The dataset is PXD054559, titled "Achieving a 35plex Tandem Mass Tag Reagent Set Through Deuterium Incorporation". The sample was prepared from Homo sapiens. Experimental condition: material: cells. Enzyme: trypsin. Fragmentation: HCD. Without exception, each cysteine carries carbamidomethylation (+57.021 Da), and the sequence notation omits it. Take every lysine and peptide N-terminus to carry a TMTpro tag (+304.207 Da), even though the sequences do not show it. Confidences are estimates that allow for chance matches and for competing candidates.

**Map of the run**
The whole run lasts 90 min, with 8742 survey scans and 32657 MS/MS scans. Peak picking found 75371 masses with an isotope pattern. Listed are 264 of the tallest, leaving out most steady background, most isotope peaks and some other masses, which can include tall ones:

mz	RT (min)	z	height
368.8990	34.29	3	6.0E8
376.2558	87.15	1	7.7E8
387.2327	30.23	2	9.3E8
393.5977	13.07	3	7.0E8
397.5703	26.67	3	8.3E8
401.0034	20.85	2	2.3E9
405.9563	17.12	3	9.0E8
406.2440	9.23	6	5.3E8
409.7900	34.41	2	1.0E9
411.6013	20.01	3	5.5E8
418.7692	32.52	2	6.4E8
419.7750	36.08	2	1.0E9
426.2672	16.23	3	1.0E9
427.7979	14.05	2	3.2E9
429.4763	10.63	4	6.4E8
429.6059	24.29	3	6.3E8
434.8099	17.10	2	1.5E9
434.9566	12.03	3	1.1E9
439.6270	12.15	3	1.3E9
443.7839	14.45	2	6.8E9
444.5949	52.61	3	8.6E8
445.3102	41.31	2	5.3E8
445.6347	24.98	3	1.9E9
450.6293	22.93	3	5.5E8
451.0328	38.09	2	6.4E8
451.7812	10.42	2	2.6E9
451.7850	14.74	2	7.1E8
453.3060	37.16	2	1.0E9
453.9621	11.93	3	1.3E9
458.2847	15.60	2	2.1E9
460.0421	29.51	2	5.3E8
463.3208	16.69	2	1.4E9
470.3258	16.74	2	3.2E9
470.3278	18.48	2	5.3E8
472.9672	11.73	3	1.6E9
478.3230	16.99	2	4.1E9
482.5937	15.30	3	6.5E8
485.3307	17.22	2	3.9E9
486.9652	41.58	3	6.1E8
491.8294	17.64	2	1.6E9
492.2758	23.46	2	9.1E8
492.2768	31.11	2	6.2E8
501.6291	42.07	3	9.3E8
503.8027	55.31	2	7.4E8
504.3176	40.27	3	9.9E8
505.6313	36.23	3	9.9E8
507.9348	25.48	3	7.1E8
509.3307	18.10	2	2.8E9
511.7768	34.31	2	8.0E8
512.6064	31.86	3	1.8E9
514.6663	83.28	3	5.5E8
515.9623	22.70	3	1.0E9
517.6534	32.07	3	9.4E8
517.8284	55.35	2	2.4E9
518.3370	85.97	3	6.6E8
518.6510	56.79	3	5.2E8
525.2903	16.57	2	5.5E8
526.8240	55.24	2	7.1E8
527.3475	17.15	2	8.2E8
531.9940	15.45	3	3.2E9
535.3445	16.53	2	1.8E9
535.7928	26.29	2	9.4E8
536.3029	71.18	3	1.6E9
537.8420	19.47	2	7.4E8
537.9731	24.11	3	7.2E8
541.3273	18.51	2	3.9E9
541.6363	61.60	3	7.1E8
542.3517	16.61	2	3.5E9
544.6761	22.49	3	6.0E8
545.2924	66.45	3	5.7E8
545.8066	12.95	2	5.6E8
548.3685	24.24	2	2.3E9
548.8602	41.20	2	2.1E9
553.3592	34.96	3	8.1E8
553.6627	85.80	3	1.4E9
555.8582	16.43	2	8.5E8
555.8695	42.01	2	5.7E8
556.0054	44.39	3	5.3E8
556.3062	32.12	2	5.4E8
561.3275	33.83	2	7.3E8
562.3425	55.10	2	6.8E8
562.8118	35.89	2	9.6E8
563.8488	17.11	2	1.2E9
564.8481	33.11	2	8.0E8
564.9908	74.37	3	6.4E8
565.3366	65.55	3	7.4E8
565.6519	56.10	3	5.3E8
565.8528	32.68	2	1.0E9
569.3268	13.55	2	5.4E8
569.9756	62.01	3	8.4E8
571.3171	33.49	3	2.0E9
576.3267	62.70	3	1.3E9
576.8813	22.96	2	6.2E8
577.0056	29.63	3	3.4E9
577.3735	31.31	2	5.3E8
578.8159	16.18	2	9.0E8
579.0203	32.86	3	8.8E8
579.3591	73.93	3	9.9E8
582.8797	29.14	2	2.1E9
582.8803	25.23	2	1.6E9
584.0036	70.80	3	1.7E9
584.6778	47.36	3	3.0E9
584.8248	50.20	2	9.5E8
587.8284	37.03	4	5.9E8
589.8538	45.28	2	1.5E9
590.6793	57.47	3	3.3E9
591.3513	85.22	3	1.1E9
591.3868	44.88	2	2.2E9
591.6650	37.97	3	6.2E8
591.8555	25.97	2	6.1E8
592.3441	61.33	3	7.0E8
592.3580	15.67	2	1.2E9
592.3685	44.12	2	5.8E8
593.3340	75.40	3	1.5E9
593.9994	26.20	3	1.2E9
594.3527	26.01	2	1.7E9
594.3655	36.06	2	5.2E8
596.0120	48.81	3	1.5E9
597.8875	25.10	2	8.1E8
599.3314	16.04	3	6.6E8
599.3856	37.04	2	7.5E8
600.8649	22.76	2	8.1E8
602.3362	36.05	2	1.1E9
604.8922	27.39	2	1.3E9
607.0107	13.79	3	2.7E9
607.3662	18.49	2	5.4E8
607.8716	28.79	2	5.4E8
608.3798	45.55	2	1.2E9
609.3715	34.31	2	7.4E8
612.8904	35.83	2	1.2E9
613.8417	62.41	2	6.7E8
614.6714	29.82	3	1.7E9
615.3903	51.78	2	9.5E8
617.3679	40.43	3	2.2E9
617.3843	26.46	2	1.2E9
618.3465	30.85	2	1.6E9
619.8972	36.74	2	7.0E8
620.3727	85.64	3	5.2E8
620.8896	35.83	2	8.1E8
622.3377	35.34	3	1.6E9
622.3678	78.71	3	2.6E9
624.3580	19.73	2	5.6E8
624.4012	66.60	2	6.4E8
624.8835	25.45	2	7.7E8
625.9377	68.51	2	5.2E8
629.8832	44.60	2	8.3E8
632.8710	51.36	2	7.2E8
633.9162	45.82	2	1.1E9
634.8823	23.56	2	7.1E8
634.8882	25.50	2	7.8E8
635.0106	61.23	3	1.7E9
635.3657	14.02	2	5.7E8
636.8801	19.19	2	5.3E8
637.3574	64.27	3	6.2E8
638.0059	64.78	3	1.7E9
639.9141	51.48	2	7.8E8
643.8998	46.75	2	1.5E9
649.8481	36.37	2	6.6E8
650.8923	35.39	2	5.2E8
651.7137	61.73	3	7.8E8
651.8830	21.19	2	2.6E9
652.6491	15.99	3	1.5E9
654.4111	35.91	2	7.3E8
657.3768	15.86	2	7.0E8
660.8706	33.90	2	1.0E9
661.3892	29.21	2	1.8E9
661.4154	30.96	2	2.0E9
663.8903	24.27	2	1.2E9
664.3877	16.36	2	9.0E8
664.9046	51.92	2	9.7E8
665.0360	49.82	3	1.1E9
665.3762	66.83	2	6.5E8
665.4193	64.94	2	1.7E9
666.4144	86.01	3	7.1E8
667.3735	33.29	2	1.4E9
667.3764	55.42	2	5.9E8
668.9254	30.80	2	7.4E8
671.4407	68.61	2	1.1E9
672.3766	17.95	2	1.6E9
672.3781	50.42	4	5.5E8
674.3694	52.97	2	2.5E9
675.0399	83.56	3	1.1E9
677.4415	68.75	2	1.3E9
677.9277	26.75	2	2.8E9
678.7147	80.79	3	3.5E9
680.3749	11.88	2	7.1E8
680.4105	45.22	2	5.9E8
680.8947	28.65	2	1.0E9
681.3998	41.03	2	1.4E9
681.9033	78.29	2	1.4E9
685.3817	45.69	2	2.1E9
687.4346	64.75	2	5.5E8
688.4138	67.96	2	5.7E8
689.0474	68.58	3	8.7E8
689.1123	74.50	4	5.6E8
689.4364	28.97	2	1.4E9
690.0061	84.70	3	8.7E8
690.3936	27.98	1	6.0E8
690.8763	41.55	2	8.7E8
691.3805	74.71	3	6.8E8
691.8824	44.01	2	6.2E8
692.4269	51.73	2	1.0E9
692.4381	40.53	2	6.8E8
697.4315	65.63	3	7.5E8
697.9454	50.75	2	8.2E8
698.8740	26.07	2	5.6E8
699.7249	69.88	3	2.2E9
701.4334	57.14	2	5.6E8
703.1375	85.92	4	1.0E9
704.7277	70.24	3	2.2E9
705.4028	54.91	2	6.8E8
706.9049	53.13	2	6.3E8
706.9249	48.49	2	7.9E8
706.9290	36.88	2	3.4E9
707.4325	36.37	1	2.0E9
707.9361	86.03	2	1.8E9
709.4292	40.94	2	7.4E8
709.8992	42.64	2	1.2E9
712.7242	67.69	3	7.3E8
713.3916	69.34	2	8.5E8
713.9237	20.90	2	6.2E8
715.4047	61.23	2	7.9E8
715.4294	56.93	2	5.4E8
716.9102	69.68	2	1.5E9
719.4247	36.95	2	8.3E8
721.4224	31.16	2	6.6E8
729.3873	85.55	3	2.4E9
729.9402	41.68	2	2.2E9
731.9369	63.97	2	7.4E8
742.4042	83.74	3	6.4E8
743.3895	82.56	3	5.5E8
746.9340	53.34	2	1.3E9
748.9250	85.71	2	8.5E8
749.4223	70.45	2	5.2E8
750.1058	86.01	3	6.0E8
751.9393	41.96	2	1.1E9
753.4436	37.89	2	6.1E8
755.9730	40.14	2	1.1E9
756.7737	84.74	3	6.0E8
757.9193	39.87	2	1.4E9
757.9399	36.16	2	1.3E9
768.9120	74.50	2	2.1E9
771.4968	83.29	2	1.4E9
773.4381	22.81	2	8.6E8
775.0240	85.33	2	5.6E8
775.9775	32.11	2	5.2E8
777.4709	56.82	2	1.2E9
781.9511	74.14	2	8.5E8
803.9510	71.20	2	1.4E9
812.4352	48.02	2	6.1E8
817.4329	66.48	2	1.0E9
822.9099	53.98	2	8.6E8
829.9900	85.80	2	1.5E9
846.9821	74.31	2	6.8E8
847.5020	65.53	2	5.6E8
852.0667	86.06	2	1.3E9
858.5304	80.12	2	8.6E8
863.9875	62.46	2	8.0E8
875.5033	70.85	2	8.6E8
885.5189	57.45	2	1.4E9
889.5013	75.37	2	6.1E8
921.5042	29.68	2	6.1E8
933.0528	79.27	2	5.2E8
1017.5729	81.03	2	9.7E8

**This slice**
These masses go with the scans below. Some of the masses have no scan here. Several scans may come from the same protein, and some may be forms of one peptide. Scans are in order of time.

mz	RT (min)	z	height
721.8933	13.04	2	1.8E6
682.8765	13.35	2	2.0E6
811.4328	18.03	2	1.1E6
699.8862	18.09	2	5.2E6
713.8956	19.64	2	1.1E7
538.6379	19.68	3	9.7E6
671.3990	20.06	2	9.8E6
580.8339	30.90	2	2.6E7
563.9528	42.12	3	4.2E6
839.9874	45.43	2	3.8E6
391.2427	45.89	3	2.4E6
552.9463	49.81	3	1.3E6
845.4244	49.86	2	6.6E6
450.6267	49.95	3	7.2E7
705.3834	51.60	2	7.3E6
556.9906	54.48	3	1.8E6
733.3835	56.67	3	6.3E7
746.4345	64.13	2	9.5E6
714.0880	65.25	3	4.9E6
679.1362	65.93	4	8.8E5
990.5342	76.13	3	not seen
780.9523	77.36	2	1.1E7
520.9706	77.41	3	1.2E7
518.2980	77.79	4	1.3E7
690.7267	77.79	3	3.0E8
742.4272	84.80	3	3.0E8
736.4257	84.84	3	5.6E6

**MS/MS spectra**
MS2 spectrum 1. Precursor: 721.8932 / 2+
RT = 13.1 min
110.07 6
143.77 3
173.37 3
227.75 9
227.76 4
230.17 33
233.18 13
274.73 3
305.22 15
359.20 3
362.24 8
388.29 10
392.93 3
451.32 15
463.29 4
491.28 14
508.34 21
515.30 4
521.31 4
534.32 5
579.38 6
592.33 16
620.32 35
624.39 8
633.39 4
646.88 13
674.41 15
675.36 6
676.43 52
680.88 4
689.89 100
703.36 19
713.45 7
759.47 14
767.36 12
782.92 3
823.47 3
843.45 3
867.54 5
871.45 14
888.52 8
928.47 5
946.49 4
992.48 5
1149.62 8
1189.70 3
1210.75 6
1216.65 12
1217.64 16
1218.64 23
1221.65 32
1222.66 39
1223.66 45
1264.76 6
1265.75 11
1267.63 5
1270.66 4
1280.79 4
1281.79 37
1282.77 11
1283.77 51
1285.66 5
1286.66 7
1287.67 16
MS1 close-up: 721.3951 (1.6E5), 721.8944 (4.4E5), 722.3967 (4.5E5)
Candidate sequences: {"GEEM(ox)PAGK": "firm, 99%"}
From: RNA exonuclease 4 (REXO4, Q9GZR2)
Peak assignments: cleaved tag at 305.22 | b1 at 362.24 | y1 at 451.32 | a2 at 463.29 | b2 at 491.28 | y2 at 508.34 | y3 at 579.38 | a3 at 592.33 | b3 at 620.32 | y4 at 676.43 | p-CH4SO 2+ at 689.89 | b4-CH4SO at 703.36 | y5-CH4SO at 759.47 | b4 at 767.36 | y5 at 823.47 | b6-CH4SO at 871.45 | y6-CH4SO at 888.52 | b7-CH4SO at 928.47

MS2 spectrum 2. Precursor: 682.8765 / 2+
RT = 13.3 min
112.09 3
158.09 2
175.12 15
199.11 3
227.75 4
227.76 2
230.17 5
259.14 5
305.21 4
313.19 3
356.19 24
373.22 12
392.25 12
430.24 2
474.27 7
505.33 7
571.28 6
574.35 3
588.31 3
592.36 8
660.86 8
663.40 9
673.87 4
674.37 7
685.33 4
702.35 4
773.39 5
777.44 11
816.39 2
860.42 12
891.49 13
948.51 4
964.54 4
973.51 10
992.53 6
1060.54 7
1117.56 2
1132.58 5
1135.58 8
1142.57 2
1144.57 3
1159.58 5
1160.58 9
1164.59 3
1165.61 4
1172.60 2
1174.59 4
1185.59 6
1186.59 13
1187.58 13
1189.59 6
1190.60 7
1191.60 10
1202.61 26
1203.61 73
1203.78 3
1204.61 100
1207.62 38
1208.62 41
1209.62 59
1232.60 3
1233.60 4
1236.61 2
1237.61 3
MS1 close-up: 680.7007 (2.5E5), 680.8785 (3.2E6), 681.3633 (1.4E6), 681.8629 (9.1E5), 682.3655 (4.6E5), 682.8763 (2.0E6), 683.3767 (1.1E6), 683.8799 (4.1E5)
Candidate sequences: {"SLSANNTPTR": "firm, 99%"}
From: Cell division cycle protein 23 homolog (CDC23, Q9UJX2)
Peak assignments: immonium R-NH3 at 112.09 | y1-NH3 at 158.09 | y1 at 175.12 | y2-NH3 at 259.14 | cleaved tag at 305.21 | y3-NH3 at 356.19 | y3 at 373.22 | b1 at 392.25 | y4 at 474.27 | b2 at 505.33 | y5-NH3 at 571.28 | b3-H2O at 574.35 | y5 at 588.31 | b3 at 592.36 | b4 at 663.40 | p-H2O 2+ at 673.87 | p-NH3 2+ at 674.37 | y6-NH3 at 685.33 | y6 at 702.35 | y7 at 773.39 | b5 at 777.44 | y8 at 860.42 | b6 at 891.49 | a7 at 964.54 | y9 at 973.51 | b7 at 992.53

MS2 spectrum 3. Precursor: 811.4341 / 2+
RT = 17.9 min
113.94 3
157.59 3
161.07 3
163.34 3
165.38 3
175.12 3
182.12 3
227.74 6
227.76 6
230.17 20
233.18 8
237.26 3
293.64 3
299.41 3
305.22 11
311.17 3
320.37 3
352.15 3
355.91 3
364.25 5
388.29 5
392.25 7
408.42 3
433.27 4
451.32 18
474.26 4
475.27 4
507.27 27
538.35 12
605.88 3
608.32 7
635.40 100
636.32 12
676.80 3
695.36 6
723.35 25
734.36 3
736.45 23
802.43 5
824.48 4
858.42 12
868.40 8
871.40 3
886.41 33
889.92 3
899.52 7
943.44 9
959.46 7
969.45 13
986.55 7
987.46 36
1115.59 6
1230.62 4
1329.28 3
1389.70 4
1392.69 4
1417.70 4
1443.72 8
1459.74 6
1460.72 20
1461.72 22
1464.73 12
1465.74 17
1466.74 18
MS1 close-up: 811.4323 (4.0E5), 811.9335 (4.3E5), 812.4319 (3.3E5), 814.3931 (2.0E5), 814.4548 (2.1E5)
Candidate sequences: {"SDESYTPSK": "firm, 99%"}
From: Anaphase-promoting complex subunit 10 (ANAPC10, Q9UM13)
Peak assignments: cleaved tag at 305.22 | a1 at 364.25 | b1 at 392.25 | y1 at 451.32 | b2 at 507.27 | y2 at 538.35 | a3 at 608.32 | y3 at 635.40 | b3 at 636.32 | a4 at 695.36 | b4 at 723.35 | y4 at 736.45 | p-H2O 2+ at 802.43 | a5 at 858.42 | b5-H2O at 868.40 | b5 at 886.41 | y5 at 899.52 | a6 at 959.46 | b6-H2O at 969.45 | y6 at 986.55 | b6 at 987.46 | y7 at 1115.59 | y8 at 1230.62

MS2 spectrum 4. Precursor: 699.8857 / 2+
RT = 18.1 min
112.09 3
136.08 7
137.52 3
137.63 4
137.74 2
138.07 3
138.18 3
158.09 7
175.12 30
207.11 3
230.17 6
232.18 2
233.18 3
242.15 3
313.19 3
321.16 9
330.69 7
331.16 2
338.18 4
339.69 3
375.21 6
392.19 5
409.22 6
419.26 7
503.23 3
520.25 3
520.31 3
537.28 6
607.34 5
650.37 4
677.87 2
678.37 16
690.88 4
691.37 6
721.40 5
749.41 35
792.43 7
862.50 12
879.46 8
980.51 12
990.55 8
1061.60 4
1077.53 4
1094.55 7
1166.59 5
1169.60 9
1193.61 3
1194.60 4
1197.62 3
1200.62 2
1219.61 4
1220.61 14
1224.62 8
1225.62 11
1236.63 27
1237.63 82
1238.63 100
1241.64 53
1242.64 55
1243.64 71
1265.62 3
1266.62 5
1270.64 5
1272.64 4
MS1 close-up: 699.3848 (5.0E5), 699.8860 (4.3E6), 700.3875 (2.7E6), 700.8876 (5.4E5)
Candidate sequences: {"NTSAAIQAYR": "firm, 99%"}
From: Cell division cycle protein 23 homolog (CDC23, Q9UJX2)
Peak assignments: immonium R-NH3 at 112.09 | immonium Y at 136.08 | y1-NH3 at 158.09 | y1 at 175.12 | int. AIQ at 313.19 | y2-NH3 at 321.16 | int. TSAA at 331.16 | y2 at 338.18 | y3-NH3 at 392.19 | y3 at 409.22 | b1 at 419.26 | y4-NH3 at 520.25 | b2 at 520.31 | y4 at 537.28 | b3 at 607.34 | b4 at 678.37 | p-H2O 2+ at 690.88 | p-NH3 2+ at 691.37 | y6 at 721.40 | b5 at 749.41 | y7 at 792.43 | b6 at 862.50 | y8 at 879.46 | y9 at 980.51 | b7 at 990.55 | b8 at 1061.60

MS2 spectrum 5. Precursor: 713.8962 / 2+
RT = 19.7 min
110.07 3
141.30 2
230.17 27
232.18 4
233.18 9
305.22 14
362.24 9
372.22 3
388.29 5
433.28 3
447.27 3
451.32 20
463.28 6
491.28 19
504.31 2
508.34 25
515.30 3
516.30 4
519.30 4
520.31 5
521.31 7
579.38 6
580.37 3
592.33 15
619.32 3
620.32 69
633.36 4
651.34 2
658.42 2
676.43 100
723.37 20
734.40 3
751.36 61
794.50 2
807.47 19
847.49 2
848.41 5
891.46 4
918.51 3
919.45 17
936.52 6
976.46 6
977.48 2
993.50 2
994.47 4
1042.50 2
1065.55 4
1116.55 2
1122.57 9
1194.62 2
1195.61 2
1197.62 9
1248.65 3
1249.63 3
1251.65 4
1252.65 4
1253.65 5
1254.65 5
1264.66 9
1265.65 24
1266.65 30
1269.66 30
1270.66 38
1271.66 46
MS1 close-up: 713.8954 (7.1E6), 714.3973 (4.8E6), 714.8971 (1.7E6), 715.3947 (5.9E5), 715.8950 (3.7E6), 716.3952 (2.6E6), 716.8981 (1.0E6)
Relative to scan 1, the neutral mass is about 15.99 Da lighter. Recurring here: scan 1's b1, b2, b3, y1, y2, y3 and y4. Moved by the same mass: that scan's b4 to 751.36, y5 to 807.47.
Candidate sequences: {"GEEMPAGK": "firm, 99%"}
From: RNA exonuclease 4 (REXO4, Q9GZR2)
Peak assignments: cleaved tag at 305.22 | b1 at 362.24 | y1 at 451.32 | a2 at 463.28 | b2 at 491.28 | y2 at 508.34 | y3 at 579.38 | a3 at 592.33 | b3 at 620.32 | y4-H2O at 658.42 | y4 at 676.43 | a4 at 723.37 | b4 at 751.36 | y5 at 807.47 | b5 at 848.41 | a6 at 891.46 | y6-H2O at 918.51 | b6 at 919.45 | y6 at 936.52 | y7 at 1065.55

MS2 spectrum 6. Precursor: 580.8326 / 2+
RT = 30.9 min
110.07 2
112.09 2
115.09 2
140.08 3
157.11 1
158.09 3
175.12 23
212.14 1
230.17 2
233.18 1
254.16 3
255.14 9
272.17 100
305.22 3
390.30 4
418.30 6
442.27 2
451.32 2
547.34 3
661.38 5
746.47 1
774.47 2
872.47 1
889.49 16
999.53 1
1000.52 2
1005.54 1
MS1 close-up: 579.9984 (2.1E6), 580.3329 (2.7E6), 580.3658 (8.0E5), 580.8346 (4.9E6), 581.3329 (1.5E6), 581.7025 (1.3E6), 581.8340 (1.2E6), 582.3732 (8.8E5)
Candidate sequences: {"IENLDPR": "firm, 99%"}
From: Constitutive coactivator of PPAR-gamma-like protein 1 (FAM120A, Q9NZB2)
Peak assignments: immonium R-NH3 at 112.09 | y1-H2O at 157.11 | y1-NH3 at 158.09 | y1 at 175.12 | y2-H2O at 254.16 | y2-NH3 at 255.14 | y2 at 272.17 | cleaved tag at 305.22 | a1 at 390.30 | b1 at 418.30 | b2 at 547.34 | b3 at 661.38 | a4 at 746.47 | b4 at 774.47 | b5-NH3 at 872.47 | b5 at 889.49

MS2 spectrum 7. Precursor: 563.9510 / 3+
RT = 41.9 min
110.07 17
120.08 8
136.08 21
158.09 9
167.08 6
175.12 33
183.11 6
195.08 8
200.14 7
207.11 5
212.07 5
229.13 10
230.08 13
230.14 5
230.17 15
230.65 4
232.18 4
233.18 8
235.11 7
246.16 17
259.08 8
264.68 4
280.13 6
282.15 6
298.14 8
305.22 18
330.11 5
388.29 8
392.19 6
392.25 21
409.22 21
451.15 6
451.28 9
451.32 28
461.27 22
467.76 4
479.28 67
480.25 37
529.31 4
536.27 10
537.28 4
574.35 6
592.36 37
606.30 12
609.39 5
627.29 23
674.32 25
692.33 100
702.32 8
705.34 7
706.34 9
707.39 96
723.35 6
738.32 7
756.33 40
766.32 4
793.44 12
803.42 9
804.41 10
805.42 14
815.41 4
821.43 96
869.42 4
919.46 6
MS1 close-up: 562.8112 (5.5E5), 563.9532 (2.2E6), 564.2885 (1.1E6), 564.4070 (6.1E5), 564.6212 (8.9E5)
Candidate sequences: {"SSLDNIEM(ox)AYAR": "firm, 99%"}
From: Nuclear pore complex protein Nup93 (NUP93, Q8N1F7)
Peak assignments: immonium Y at 136.08 | y1-NH3 at 158.09 | y1 at 175.12 | int. AY-CO at 207.11 | y2-NH3 at 229.13 | int. DN at 230.08 | int. AY at 235.11 | y2 at 246.16 | cleaved tag at 305.22 | y3-NH3 at 392.19 | b1 at 392.25 | y3 at 409.22 | a2 at 451.28 | b2-H2O at 461.27 | b2 at 479.28 | y4 at 480.25 | b3-H2O at 574.35 | b3 at 592.36 | y5 at 627.29 | y6-CH4SO at 692.33 | b4 at 707.39 | y6-H2O at 738.32 | y6 at 756.33 | a5 at 793.44 | b5-H2O at 803.42 | b5-NH3 at 804.41 | y7-CH4SO at 805.42 | b5 at 821.43 | y7 at 869.42 | y8-CH4SO at 919.46

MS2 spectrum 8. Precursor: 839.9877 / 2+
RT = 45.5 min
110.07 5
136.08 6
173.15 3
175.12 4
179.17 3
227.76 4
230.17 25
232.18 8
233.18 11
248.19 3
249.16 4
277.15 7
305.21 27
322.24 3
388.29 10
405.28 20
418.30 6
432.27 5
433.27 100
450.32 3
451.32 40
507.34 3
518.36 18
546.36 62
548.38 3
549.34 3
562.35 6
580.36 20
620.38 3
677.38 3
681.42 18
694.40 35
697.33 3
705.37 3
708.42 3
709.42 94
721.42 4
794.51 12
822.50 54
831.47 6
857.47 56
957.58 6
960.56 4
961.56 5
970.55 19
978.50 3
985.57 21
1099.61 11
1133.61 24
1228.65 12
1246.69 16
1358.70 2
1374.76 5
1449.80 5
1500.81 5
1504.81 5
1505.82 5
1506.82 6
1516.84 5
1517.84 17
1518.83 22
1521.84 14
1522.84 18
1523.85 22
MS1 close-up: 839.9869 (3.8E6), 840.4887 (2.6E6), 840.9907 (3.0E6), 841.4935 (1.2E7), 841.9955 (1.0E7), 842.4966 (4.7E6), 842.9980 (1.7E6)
Candidate sequences: {"QIYIYNEK": "firm, 99%"}
From: Nuclear pore complex protein Nup93 (NUP93, Q8N1F7)
Peak assignments: immonium Y at 136.08 | int. IY-CO at 249.16 | int. IY at 277.15 | cleaved tag at 305.21 | a1 at 405.28 | b1 at 433.27 | y1 at 451.32 | a2 at 518.36 | b2 at 546.36 | y2-H2O at 562.35 | y2 at 580.36 | y3-NH3 at 677.38 | a3 at 681.42 | y3 at 694.40 | b3 at 709.42 | a4 at 794.51 | b4 at 822.50 | p-NH3 2+ at 831.47 | y4 at 857.47 | a5 at 957.58 | y5 at 970.55 | b5 at 985.57 | b6 at 1099.61 | y6 at 1133.61 | b7 at 1228.65 | y7 at 1246.69

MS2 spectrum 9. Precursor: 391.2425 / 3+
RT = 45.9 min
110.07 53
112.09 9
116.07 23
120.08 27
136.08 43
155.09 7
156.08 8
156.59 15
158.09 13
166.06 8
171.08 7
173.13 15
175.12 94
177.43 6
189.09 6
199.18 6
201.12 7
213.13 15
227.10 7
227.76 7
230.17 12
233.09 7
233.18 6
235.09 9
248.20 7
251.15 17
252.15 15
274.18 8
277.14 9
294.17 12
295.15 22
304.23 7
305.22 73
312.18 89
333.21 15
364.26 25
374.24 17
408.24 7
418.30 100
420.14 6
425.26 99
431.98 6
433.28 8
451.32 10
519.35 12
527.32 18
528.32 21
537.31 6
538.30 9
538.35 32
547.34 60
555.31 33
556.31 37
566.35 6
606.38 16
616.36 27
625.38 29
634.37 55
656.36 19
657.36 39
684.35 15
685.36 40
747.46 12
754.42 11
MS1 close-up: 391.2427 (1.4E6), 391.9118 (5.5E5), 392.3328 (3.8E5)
Candidate sequences: {"LESILHR": "fair, 80%", "LESLLHR": "speculative, 10%", "LESLIHR": "speculative, 10%"}
From: Epidermal growth factor receptor (EGFR, P00533) (or a close relative)
Peak assignments (top candidate): immonium H at 110.07 | immonium R-NH3 at 112.09 | y2 2+ at 156.59 | y1-NH3 at 158.09 | int. SI-CO at 173.13 | y1 at 175.12 | int. SI at 201.12 | y3 2+ at 213.13 | int. LH at 251.15 | y6 3+ at 252.15 | y2-H2O at 294.17 | y2-NH3 at 295.15 | cleaved tag at 305.22 | y2 at 312.18 | y3-NH3 at 408.24 | b1 at 418.30 | y3 at 425.26 | a2 at 519.35 | y4 at 538.35 | b2 at 547.34 | a3 at 606.38 | b3-H2O at 616.36 | y5 at 625.38 | b3 at 634.37 | b4 at 747.46 | y6 at 754.42

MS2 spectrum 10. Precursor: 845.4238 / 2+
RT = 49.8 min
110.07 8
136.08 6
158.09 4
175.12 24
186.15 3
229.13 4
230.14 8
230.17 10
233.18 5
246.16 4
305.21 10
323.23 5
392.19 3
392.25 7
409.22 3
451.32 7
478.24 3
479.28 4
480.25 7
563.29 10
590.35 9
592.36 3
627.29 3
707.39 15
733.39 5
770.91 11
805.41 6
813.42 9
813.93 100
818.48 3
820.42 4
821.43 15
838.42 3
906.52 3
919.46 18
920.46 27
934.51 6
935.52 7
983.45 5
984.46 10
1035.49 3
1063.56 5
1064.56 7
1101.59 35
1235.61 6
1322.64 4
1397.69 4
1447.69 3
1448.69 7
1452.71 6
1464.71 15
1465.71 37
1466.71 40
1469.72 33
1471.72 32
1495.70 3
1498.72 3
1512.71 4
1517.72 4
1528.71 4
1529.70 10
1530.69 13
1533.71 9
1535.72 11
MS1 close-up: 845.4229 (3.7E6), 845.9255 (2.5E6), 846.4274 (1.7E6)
The same neutral mass as scan 7, in a different charge state, but 8 min later. The peaks in common include that scan's b3, b4, b5, y1, y2, y3, y4 and y5.
Candidate sequences: {"SSLDNIEM(ox)AYAR": "firm, 99%"}
From: Nuclear pore complex protein Nup93 (NUP93, Q8N1F7)
Peak assignments: immonium Y at 136.08 | y1-NH3 at 158.09 | y1 at 175.12 | y2-NH3 at 229.13 | y2 at 246.16 | cleaved tag at 305.21 | y3-NH3 at 392.19 | b1 at 392.25 | y3 at 409.22 | b2 at 479.28 | y4 at 480.25 | y5-CH4SO at 563.29 | b3 at 592.36 | y5 at 627.29 | b4 at 707.39 | p-CH4SO 2+ at 813.42 | b5 at 821.43 | a6 at 906.52 | y8-CH4SO at 919.46 | b6 at 934.51 | b6 iso1 at 935.52 | y8 at 983.45 | b7 at 1063.56 | b11-NH3 at 1498.72

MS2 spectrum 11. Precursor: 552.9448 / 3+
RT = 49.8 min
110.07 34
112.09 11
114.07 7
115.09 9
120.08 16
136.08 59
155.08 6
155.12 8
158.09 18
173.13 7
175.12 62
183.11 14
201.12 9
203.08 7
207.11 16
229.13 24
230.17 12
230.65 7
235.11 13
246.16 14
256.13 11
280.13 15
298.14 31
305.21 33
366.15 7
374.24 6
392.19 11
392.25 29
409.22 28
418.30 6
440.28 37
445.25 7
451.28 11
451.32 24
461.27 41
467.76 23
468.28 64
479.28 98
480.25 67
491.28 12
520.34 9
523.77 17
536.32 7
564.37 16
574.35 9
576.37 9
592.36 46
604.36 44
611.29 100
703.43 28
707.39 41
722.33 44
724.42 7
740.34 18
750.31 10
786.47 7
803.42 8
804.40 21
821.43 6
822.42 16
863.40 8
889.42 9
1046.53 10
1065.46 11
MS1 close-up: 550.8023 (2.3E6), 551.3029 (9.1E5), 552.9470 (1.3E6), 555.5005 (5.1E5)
Compared with scan 7, this peptide measures about 33.02 Da lighter. Shared peaks include that scan's b1, b2, b3, b4, y1, y2, y3 and y4.
Candidate sequences: {"SSLDN(-nh3)IEMAYAR": "fair, 70%", "anything else": "speculative, 30%"}
From: Nuclear pore complex protein Nup93 (NUP93, Q8N1F7), if the peptide is right
Peak assignments: immonium R-NH3 at 112.09 | immonium Y at 136.08 | y1-NH3 at 158.09 | int. SL-CO at 173.13 | y1 at 175.12 | int. SL-H2O at 183.11 | int. SL at 201.12 | int. MA at 203.08 | int. AY-CO at 207.11 | y2-NH3 at 229.13 | int. AY at 235.11 | y2 at 246.16 | cleaved tag at 305.21 | int. MAY at 366.15 | y3-NH3 at 392.19 | b1 at 392.25 | y3 at 409.22 | a2 at 451.28 | b2-H2O at 461.27 | b2 at 479.28 | y4 at 480.25 | a3 at 564.37 | b3-H2O at 574.35 | b3 at 592.36 | y5 at 611.29 | b4 at 707.39 | y6-H2O at 722.33 | y6 at 740.34 | b5 at 804.40 | b7 at 1046.53 | y9 at 1065.46

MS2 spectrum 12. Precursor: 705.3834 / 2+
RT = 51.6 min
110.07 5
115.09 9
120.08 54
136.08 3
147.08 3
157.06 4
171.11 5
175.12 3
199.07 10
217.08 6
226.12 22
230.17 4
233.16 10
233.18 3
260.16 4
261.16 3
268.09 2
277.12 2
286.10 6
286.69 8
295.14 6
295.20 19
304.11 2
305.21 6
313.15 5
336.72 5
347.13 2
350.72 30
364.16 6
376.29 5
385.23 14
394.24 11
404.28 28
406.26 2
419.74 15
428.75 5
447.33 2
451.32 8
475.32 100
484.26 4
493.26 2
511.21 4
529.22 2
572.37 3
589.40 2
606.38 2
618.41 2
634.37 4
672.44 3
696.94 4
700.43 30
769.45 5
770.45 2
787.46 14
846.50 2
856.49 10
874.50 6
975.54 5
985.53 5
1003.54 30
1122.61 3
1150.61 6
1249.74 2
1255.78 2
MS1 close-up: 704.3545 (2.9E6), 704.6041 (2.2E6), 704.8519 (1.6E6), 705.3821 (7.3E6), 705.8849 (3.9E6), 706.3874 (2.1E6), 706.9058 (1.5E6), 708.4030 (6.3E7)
Candidate sequences: {"VAPQSSEFIGA": "firm, 99%"}
From: Epidermal growth factor receptor (EGFR, P00533)
Peak assignments: immonium F at 120.08 | y2 at 147.08 | int. IG at 171.11 | int. SE-H2O at 199.07 | int. SE at 217.08 | int. PQ at 226.12 | int. FI-CO at 233.16 | y3 at 260.16 | int. FI at 261.16 | int. EF at 277.12 | int. SSE-H2O at 286.10 | int. PQS-H2O at 295.14 | int. SSE at 304.11 | cleaved tag at 305.21 | int. PQS at 313.15 | a1 at 376.29 | b1 at 404.28 | a2 at 447.33 | b2 at 475.32 | int. PQSSE at 529.22 | b3 at 572.37 | a4 at 672.44 | b4 at 700.43 | b5-H2O at 769.45 | b5 at 787.46 | a6 at 846.50 | b6-H2O at 856.49 | b6 at 874.50 | a7 at 975.54 | b7-H2O at 985.53 | b7 at 1003.54 | a8 at 1122.61 | b8 at 1150.61

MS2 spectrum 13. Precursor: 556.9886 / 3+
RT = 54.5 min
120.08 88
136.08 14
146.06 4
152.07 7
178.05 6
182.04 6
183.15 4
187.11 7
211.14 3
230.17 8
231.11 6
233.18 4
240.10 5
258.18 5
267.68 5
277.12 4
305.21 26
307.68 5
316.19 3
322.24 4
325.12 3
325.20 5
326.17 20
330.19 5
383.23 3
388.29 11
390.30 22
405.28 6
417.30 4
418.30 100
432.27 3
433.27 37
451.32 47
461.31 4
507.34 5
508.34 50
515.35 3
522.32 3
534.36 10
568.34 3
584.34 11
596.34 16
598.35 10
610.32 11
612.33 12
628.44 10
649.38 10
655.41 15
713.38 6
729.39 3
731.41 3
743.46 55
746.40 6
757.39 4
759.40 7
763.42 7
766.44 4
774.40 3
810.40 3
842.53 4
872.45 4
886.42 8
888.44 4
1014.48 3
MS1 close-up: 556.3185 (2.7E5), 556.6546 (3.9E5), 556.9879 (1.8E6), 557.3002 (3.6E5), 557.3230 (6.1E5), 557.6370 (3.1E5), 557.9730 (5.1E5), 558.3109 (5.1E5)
Candidate sequences: {"IPLDVNDM(ox)K": "firm, 99%"}
From: Cysteine desulfurase (NFS1, Q9Y697)
Peak assignments: cleaved tag at 305.21 | int. PLD at 326.17 | a1 at 390.30 | b1 at 418.30 | y1 at 451.32 | b2 at 515.35 | y2-CH4SO at 534.36 | y2 at 598.35 | b3 at 628.44 | y3-CH4SO at 649.38 | y3 at 713.38 | b4 at 743.46 | y4-CH4SO at 763.42 | y4-NH3 at 810.40 | b5 at 842.53

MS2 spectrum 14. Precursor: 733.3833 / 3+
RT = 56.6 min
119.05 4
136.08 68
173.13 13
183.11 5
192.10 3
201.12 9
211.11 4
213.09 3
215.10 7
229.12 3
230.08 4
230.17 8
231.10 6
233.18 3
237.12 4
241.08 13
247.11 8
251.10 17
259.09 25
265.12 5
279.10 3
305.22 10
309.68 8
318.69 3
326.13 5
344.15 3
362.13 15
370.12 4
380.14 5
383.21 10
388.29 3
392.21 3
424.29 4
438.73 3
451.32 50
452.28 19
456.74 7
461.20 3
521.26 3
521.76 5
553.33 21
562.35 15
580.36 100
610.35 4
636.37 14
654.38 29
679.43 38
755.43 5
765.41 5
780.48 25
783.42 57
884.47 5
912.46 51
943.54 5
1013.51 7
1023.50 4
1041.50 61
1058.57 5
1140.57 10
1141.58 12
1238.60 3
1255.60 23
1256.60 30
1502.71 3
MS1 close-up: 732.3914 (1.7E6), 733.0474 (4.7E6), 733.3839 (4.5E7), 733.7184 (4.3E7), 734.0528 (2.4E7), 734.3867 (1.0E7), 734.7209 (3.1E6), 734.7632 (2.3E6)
Candidate sequences: {"FTTEEEVDYTVEK": "firm, 99%"}
From: Cysteine desulfurase (NFS1, Q9Y697)
Peak assignments: immonium Y at 136.08 | int. TV-CO at 173.13 | int. TV-H2O at 183.11 | int. TV at 201.12 | int. EV-H2O at 211.11 | int. TE-H2O at 213.09 | int. VD at 215.10 | int. EV at 229.12 | int. TE at 231.10 | int. YT-CO at 237.12 | int. EE-H2O at 241.08 | int. YT-H2O at 247.11 | int. DY-CO at 251.10 | int. EE at 259.09 | int. YT at 265.12 | int. DY at 279.10 | cleaved tag at 305.22 | int. EVD-H2O at 326.13 | int. EVD at 344.15 | int. DYT-H2O at 362.13 | int. DYT at 380.14 | a1 at 424.29 | y1 at 451.32 | b1 at 452.28 | b2 at 553.33 | y2-H2O at 562.35 | y2 at 580.36 | b3-H2O at 636.37 | b3 at 654.38 | y3 at 679.43 | a4 at 755.43 | b4-H2O at 765.41 | y4 at 780.48 | b4 at 783.42 | a5 at 884.47 | b5 at 912.46 | y5 at 943.54 | a6 at 1013.51 | b6-H2O at 1023.50 | b6 at 1041.50 | y6 at 1058.57 | b7 at 1140.57 | b7 iso1 at 1141.58 | b8 at 1255.60 | b8 iso1 at 1256.60

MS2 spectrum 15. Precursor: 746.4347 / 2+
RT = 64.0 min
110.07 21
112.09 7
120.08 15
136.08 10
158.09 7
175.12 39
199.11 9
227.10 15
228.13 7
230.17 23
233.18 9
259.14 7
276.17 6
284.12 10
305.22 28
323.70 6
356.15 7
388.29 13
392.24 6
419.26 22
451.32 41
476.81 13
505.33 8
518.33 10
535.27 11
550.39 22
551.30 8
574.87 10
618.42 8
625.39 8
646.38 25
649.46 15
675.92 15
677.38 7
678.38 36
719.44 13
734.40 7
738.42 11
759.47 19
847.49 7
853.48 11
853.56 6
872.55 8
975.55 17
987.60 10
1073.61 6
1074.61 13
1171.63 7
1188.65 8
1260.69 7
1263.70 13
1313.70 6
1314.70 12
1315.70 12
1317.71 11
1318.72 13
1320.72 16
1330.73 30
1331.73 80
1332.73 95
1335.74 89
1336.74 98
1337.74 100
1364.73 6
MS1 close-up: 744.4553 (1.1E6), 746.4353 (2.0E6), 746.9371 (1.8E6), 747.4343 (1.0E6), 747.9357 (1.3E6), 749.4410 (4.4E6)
Candidate sequences: {"NVQILNMVTR": "good, 90%"}
From: Mitochondrial import inner membrane translocase subunit Tim23 (TIMM23, O14925) (or a close relative)
Peak assignments: immonium R-NH3 at 112.09 | y1-NH3 at 158.09 | y1 at 175.12 | y2-NH3 at 259.14 | y2 at 276.17 | cleaved tag at 305.22 | b1 at 419.26 | b2 at 518.33 | b3 at 646.38 | b4 at 759.47 | b5 at 872.55 | y9 at 1073.61

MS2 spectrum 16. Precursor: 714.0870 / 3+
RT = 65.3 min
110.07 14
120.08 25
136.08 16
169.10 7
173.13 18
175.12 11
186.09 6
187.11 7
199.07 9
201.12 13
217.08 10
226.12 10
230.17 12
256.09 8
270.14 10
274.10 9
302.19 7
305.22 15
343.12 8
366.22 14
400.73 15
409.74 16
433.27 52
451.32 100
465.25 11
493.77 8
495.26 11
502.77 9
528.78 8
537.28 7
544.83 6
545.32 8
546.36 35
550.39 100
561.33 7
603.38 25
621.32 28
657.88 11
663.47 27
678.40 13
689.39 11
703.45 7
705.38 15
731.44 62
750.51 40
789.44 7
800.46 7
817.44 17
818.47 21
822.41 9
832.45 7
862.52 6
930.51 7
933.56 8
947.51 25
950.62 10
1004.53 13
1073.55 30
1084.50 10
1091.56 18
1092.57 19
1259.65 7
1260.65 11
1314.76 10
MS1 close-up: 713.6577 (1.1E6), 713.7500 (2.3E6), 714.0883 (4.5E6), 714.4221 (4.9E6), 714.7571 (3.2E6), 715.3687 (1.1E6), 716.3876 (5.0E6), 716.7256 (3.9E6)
Candidate sequences: {"QLGQSEGSVSLSLVK": "firm, 99%"}
From: RNA exonuclease 4 (REXO4, Q9GZR2)
Peak assignments: int. SV-H2O at 169.10 | int. SL-CO at 173.13 | int. GQ at 186.09 | int. SV at 187.11 | int. SE-H2O at 199.07 | int. SL at 201.12 | int. SE at 217.08 | int. SEG-H2O at 256.09 | int. SEG at 274.10 | cleaved tag at 305.22 | b1 at 433.27 | y1 at 451.32 | b2 at 546.36 | y2 at 550.39 | b3 at 603.38 | y3 at 663.47 | a4 at 703.45 | b4 at 731.44 | y4 at 750.51 | y13-NH3 2+ at 789.44 | b5-H2O at 800.46 | b5 at 818.47 | b6 at 947.51 | y6 at 950.62 | b7 at 1004.53 | b8-H2O at 1073.55 | b8 at 1091.56 | b8 iso1 at 1092.57 | b10-H2O at 1259.65 | b10-H2O iso1 at 1260.65

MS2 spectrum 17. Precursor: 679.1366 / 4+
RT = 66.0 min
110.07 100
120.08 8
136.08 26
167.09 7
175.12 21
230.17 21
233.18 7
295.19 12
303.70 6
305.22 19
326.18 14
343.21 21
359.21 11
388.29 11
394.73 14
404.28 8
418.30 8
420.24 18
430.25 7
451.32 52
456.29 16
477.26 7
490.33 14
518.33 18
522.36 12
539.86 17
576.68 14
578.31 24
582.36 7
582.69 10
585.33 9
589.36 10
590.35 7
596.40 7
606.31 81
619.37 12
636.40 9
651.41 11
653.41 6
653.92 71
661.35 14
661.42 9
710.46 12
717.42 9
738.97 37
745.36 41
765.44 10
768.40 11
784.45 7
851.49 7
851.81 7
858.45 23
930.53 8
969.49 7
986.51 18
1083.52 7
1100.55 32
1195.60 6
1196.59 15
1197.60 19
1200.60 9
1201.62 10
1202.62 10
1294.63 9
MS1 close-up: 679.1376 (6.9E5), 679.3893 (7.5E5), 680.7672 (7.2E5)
Candidate sequences: {"KLEVLDIGHNQICELPAR": "firm, 99%"}
From: PH domain leucine-rich repeat-containing protein phosphatase 1 (PHLPP1, O60346)
Peak assignments: immonium H at 110.07 | y1 at 175.12 | cleaved tag at 305.22 | y3-NH3 at 326.18 | y3 at 343.21 | y4 at 456.29 | b3 2+ at 490.33 | b4 2+ at 539.86 | b10 3+ at 576.68 | y5 at 585.33 | b5 2+ at 596.40 | b11 3+ at 619.37 | b6 2+ at 653.92 | b7 2+ at 710.46 | b8 2+ at 738.97 | y6 at 745.36 | y7 at 858.45 | y8-NH3 at 969.49 | y8 at 986.51 | y9-NH3 at 1083.52 | y9 at 1100.55 | y11 at 1294.63

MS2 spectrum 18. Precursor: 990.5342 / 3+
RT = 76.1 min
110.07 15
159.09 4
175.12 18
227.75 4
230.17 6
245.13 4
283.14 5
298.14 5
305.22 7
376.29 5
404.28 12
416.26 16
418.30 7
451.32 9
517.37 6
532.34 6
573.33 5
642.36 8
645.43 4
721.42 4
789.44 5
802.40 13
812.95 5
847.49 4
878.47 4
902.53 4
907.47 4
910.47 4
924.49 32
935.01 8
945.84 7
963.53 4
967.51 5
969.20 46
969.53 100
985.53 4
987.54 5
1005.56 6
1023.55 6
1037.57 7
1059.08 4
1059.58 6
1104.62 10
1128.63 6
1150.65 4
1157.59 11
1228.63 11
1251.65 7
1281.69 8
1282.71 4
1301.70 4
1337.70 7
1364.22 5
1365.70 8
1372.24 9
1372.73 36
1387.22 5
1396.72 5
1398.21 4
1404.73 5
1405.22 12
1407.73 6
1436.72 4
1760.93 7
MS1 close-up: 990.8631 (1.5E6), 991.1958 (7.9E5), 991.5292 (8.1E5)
Candidate sequences: {"VQQELSRPGM(ox)LEMLLPGQPEAVAR": "good, 85%", "VQQELSRPGMLEM(ox)LLPGQPEAVAR": "speculative, 10%"}
From: Glutathione synthetase (GSS, P48637)
Peak assignments (top candidate): y1 at 175.12 | int. PGQ at 283.14 | int. PEA at 298.14 | cleaved tag at 305.22 | a1 at 376.29 | b1 at 404.28 | y4 at 416.26 | b2 at 532.34 | b7 2+ at 573.33 | y6 at 642.36 | b4 at 789.44 | b5 at 902.53 | y9-NH3 at 907.47 | b13 2+ at 910.47 | y9 at 924.49 | p-CH4SO 3+ at 969.20 | p-CH4SO 3+ iso1 at 969.53 | b15 2+ at 1023.55 | y10 at 1037.57 | b7-NH3 at 1128.63 | y11 at 1150.65 | y12 at 1281.69 | b9-NH3 at 1282.71 | y17-CH4SO at 1760.93

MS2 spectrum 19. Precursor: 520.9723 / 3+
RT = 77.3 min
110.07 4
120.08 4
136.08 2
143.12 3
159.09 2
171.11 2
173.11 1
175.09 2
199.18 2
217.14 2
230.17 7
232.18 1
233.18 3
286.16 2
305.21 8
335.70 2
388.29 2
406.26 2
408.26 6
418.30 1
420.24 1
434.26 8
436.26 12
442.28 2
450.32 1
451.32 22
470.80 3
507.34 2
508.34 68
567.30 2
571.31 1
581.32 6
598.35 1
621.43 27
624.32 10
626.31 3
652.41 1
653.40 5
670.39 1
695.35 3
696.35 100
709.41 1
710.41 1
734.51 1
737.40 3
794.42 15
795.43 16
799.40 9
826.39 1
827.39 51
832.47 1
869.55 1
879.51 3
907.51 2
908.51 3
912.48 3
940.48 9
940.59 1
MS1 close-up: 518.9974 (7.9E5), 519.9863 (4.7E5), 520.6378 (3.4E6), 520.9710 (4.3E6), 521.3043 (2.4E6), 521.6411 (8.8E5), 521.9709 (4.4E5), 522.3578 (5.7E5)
Candidate sequences: {"EFDMILGK": "firm, 99%"}
From: Nuclear pore complex protein Nup93 (NUP93, Q8N1F7)
Peak assignments: immonium F at 120.08 | int. LG-CO at 143.12 | int. LG at 171.11 | cleaved tag at 305.21 | a1 at 406.26 | b1 at 434.26 | y1 at 451.32 | y2 at 508.34 | b2 at 581.32 | y3 at 621.43 | b3 at 696.35 | y4 at 734.51 | a4 at 799.40 | b4 at 827.39 | a5 at 912.48 | b5 at 940.48

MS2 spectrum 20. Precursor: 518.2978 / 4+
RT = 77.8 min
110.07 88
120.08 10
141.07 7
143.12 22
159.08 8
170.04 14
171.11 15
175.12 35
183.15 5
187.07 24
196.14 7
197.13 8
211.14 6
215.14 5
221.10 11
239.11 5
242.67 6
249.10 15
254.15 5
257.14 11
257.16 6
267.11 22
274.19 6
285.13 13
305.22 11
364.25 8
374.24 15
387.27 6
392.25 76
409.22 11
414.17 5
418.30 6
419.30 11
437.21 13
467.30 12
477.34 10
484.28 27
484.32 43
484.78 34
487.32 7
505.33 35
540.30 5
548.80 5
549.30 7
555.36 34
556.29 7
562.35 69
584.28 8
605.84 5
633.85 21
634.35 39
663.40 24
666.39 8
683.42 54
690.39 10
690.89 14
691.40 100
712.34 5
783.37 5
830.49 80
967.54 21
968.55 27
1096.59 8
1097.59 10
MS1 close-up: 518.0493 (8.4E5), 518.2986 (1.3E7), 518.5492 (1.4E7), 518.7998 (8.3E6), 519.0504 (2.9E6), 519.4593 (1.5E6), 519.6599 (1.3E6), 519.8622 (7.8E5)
Candidate sequences: {"SLGELGLEHFQAPLVR": "firm, 99%"}
From: Opioid growth factor receptor (OGFR, Q9NZT2)
Peak assignments: immonium H at 110.07 | immonium F at 120.08 | int. LG-CO at 143.12 | int. GE-CO at 159.08 | int. LG at 171.11 | y1 at 175.12 | int. PL-CO at 183.15 | int. GE at 187.07 | int. PL at 211.14 | int. EH-CO at 239.11 | y4 2+ at 242.67 | int. EH-H2O at 249.10 | int. HF-CO at 257.14 | y2-NH3 at 257.16 | int. EH at 267.11 | y2 at 274.19 | int. HF at 285.13 | cleaved tag at 305.22 | a1 at 364.25 | y3 at 387.27 | b1 at 392.25 | int. EHF at 414.17 | int. GLEH at 437.21 | y4-NH3 at 467.30 | a2 at 477.34 | y8 2+ at 484.28 | y4 at 484.32 | b2-H2O at 487.32 | b2 at 505.33 | y9 2+ at 548.80 | y5 at 555.36 | b3 at 562.35 | y11 2+ at 633.85 | a4 at 663.40 | y6-NH3 at 666.39 | y6 at 683.42 | y12 2+ at 690.39 | y12 2+ iso1 at 690.89 | b4 at 691.40 | y7 at 830.49 | y8 at 967.54 | y9 at 1096.59 | y9 iso1 at 1097.59

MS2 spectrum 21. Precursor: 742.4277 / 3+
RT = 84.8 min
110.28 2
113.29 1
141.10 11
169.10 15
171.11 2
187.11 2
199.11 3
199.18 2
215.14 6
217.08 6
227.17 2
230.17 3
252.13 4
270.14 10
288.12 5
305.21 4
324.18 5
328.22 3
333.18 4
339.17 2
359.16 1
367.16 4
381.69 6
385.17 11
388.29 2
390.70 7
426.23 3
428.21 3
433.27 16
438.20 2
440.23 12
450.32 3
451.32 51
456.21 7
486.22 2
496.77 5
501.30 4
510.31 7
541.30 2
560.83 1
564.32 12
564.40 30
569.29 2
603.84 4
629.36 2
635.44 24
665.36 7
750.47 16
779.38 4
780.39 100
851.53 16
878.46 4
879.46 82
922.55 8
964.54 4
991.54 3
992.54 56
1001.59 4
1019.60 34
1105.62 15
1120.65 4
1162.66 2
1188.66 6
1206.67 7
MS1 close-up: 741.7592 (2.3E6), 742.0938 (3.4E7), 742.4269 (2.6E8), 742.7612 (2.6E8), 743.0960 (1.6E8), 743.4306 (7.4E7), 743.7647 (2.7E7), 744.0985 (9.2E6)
Candidate sequences: {"QMTDVLLTPATDALK": "firm, 99%"}
From: Nuclear pore complex protein Nup93 (NUP93, Q8N1F7)
Peak assignments: int. PA-CO at 141.10 | int. PA at 169.10 | int. TP-CO at 171.11 | int. TP at 199.11 | int. LL-CO at 199.18 | int. LT at 215.14 | int. TD at 217.08 | int. LL at 227.17 | int. TPA-H2O at 252.13 | int. TPA at 270.14 | int. ATD at 288.12 | cleaved tag at 305.21 | int. LLT at 328.22 | int. ATDA at 359.16 | int. PATD at 385.17 | b1 at 433.27 | y1 at 451.32 | int. PATDA at 456.21 | y7-H2O 2+ at 501.30 | y7 2+ at 510.31 | y8 2+ at 560.83 | b2 at 564.32 | y2 at 564.40 | int. PATDAL at 569.29 | y3 at 635.44 | b3 at 665.36 | y4 at 750.47 | b4 at 780.39 | b5 at 879.46 | y6 at 922.55 | a6 at 964.54 | b6 at 992.54 | y7-H2O at 1001.59 | y7 at 1019.60 | b7 at 1105.62 | y8 at 1120.65 | b8-H2O at 1188.66 | b8 at 1206.67

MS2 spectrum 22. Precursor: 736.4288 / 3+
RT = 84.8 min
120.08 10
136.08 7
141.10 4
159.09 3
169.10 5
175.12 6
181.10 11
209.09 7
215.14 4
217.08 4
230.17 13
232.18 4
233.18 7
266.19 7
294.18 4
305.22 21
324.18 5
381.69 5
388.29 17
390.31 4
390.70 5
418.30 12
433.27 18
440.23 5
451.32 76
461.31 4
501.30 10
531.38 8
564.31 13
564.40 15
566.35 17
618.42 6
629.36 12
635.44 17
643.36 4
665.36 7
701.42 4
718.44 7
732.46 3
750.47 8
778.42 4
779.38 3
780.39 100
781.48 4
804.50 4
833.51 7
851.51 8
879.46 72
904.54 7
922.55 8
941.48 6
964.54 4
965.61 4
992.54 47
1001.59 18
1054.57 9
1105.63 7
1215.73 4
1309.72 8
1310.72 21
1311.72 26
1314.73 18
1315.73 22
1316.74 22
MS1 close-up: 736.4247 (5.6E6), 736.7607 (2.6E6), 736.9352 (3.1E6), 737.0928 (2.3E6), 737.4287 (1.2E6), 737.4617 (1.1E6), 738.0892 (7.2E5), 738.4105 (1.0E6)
Candidate sequences: no confident match

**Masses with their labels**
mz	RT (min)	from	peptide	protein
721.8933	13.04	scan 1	GEEM(ox)PAGK	REXO4
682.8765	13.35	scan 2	SLSANNTPTR	CDC23
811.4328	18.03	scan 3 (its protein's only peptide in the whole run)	SDESYTPSK	ANAPC10 (rests on one peptide)
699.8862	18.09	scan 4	NTSAAIQAYR	CDC23
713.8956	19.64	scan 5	GEEMPAGK	REXO4
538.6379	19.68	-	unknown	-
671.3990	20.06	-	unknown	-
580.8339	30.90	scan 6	IENLDPR	FAM120A
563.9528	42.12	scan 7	SSLDNIEM(ox)AYAR	NUP93
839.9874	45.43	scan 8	QIYIYNEK	NUP93
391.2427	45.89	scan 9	LESILHR (I or L uncertain)	EGFR (or a close relative)
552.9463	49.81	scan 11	SSLDN(-nh3)IEMAYAR (uncertain)	NUP93, if the peptide is right
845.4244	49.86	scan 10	SSLDNIEM(ox)AYAR	NUP93
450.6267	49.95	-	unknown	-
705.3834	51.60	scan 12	VAPQSSEFIGA	EGFR
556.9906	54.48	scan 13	IPLDVNDM(ox)K	NFS1
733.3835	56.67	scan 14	FTTEEEVDYTVEK	NFS1
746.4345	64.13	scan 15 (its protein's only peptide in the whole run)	NVQILNMVTR	TIMM23 (or a close relative) (rests on one peptide)
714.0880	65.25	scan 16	QLGQSEGSVSLSLVK	REXO4
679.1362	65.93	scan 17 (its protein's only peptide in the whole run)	KLEVLDIGHNQICELPAR	PHLPP1 (rests on one peptide)
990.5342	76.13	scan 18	VQQELSRPGM(ox)LEMLLPGQPEAVAR (site uncertain)	GSS
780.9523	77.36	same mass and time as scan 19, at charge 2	EFDMILGK	NUP93
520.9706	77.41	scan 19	EFDMILGK	NUP93
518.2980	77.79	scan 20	SLGELGLEHFQAPLVR	OGFR
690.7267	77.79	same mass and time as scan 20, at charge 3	SLGELGLEHFQAPLVR	OGFR
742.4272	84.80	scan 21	QMTDVLLTPATDALK	NUP93
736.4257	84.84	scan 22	unknown	-

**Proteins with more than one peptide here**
- Scans 1, 5 and 16: 2 peptides of RNA exonuclease 4 (REXO4, Q9GZR2). These scans cover residues 116-123 and 219-233 of its 422 residues.
- Scans 2 and 4: 2 peptides of Cell division cycle protein 23 homolog (CDC23, Q9UJX2). These scans cover residues 380-389 and 576-585 of its 597 residues.
- Scans 7, 8, 10, 19 and 21: 4 peptides of Nuclear pore complex protein Nup93 (NUP93, Q8N1F7). These scans cover residues 176-195, 229-243 and 579-586 of its 819 residues. Scan 11 may belong here too.
- Scans 9 and 12: 2 peptides of Epidermal growth factor receptor (EGFR, P00533). These scans cover residues 883-889 and 1200-1210 of its 1210 residues. 1 of the peptides could also come from a close relative.
- Scans 13 and 14: 2 peptides of Cysteine desulfurase (NFS1, Q9Y697). These scans cover residues 240-248 and 413-425 of its 457 residues.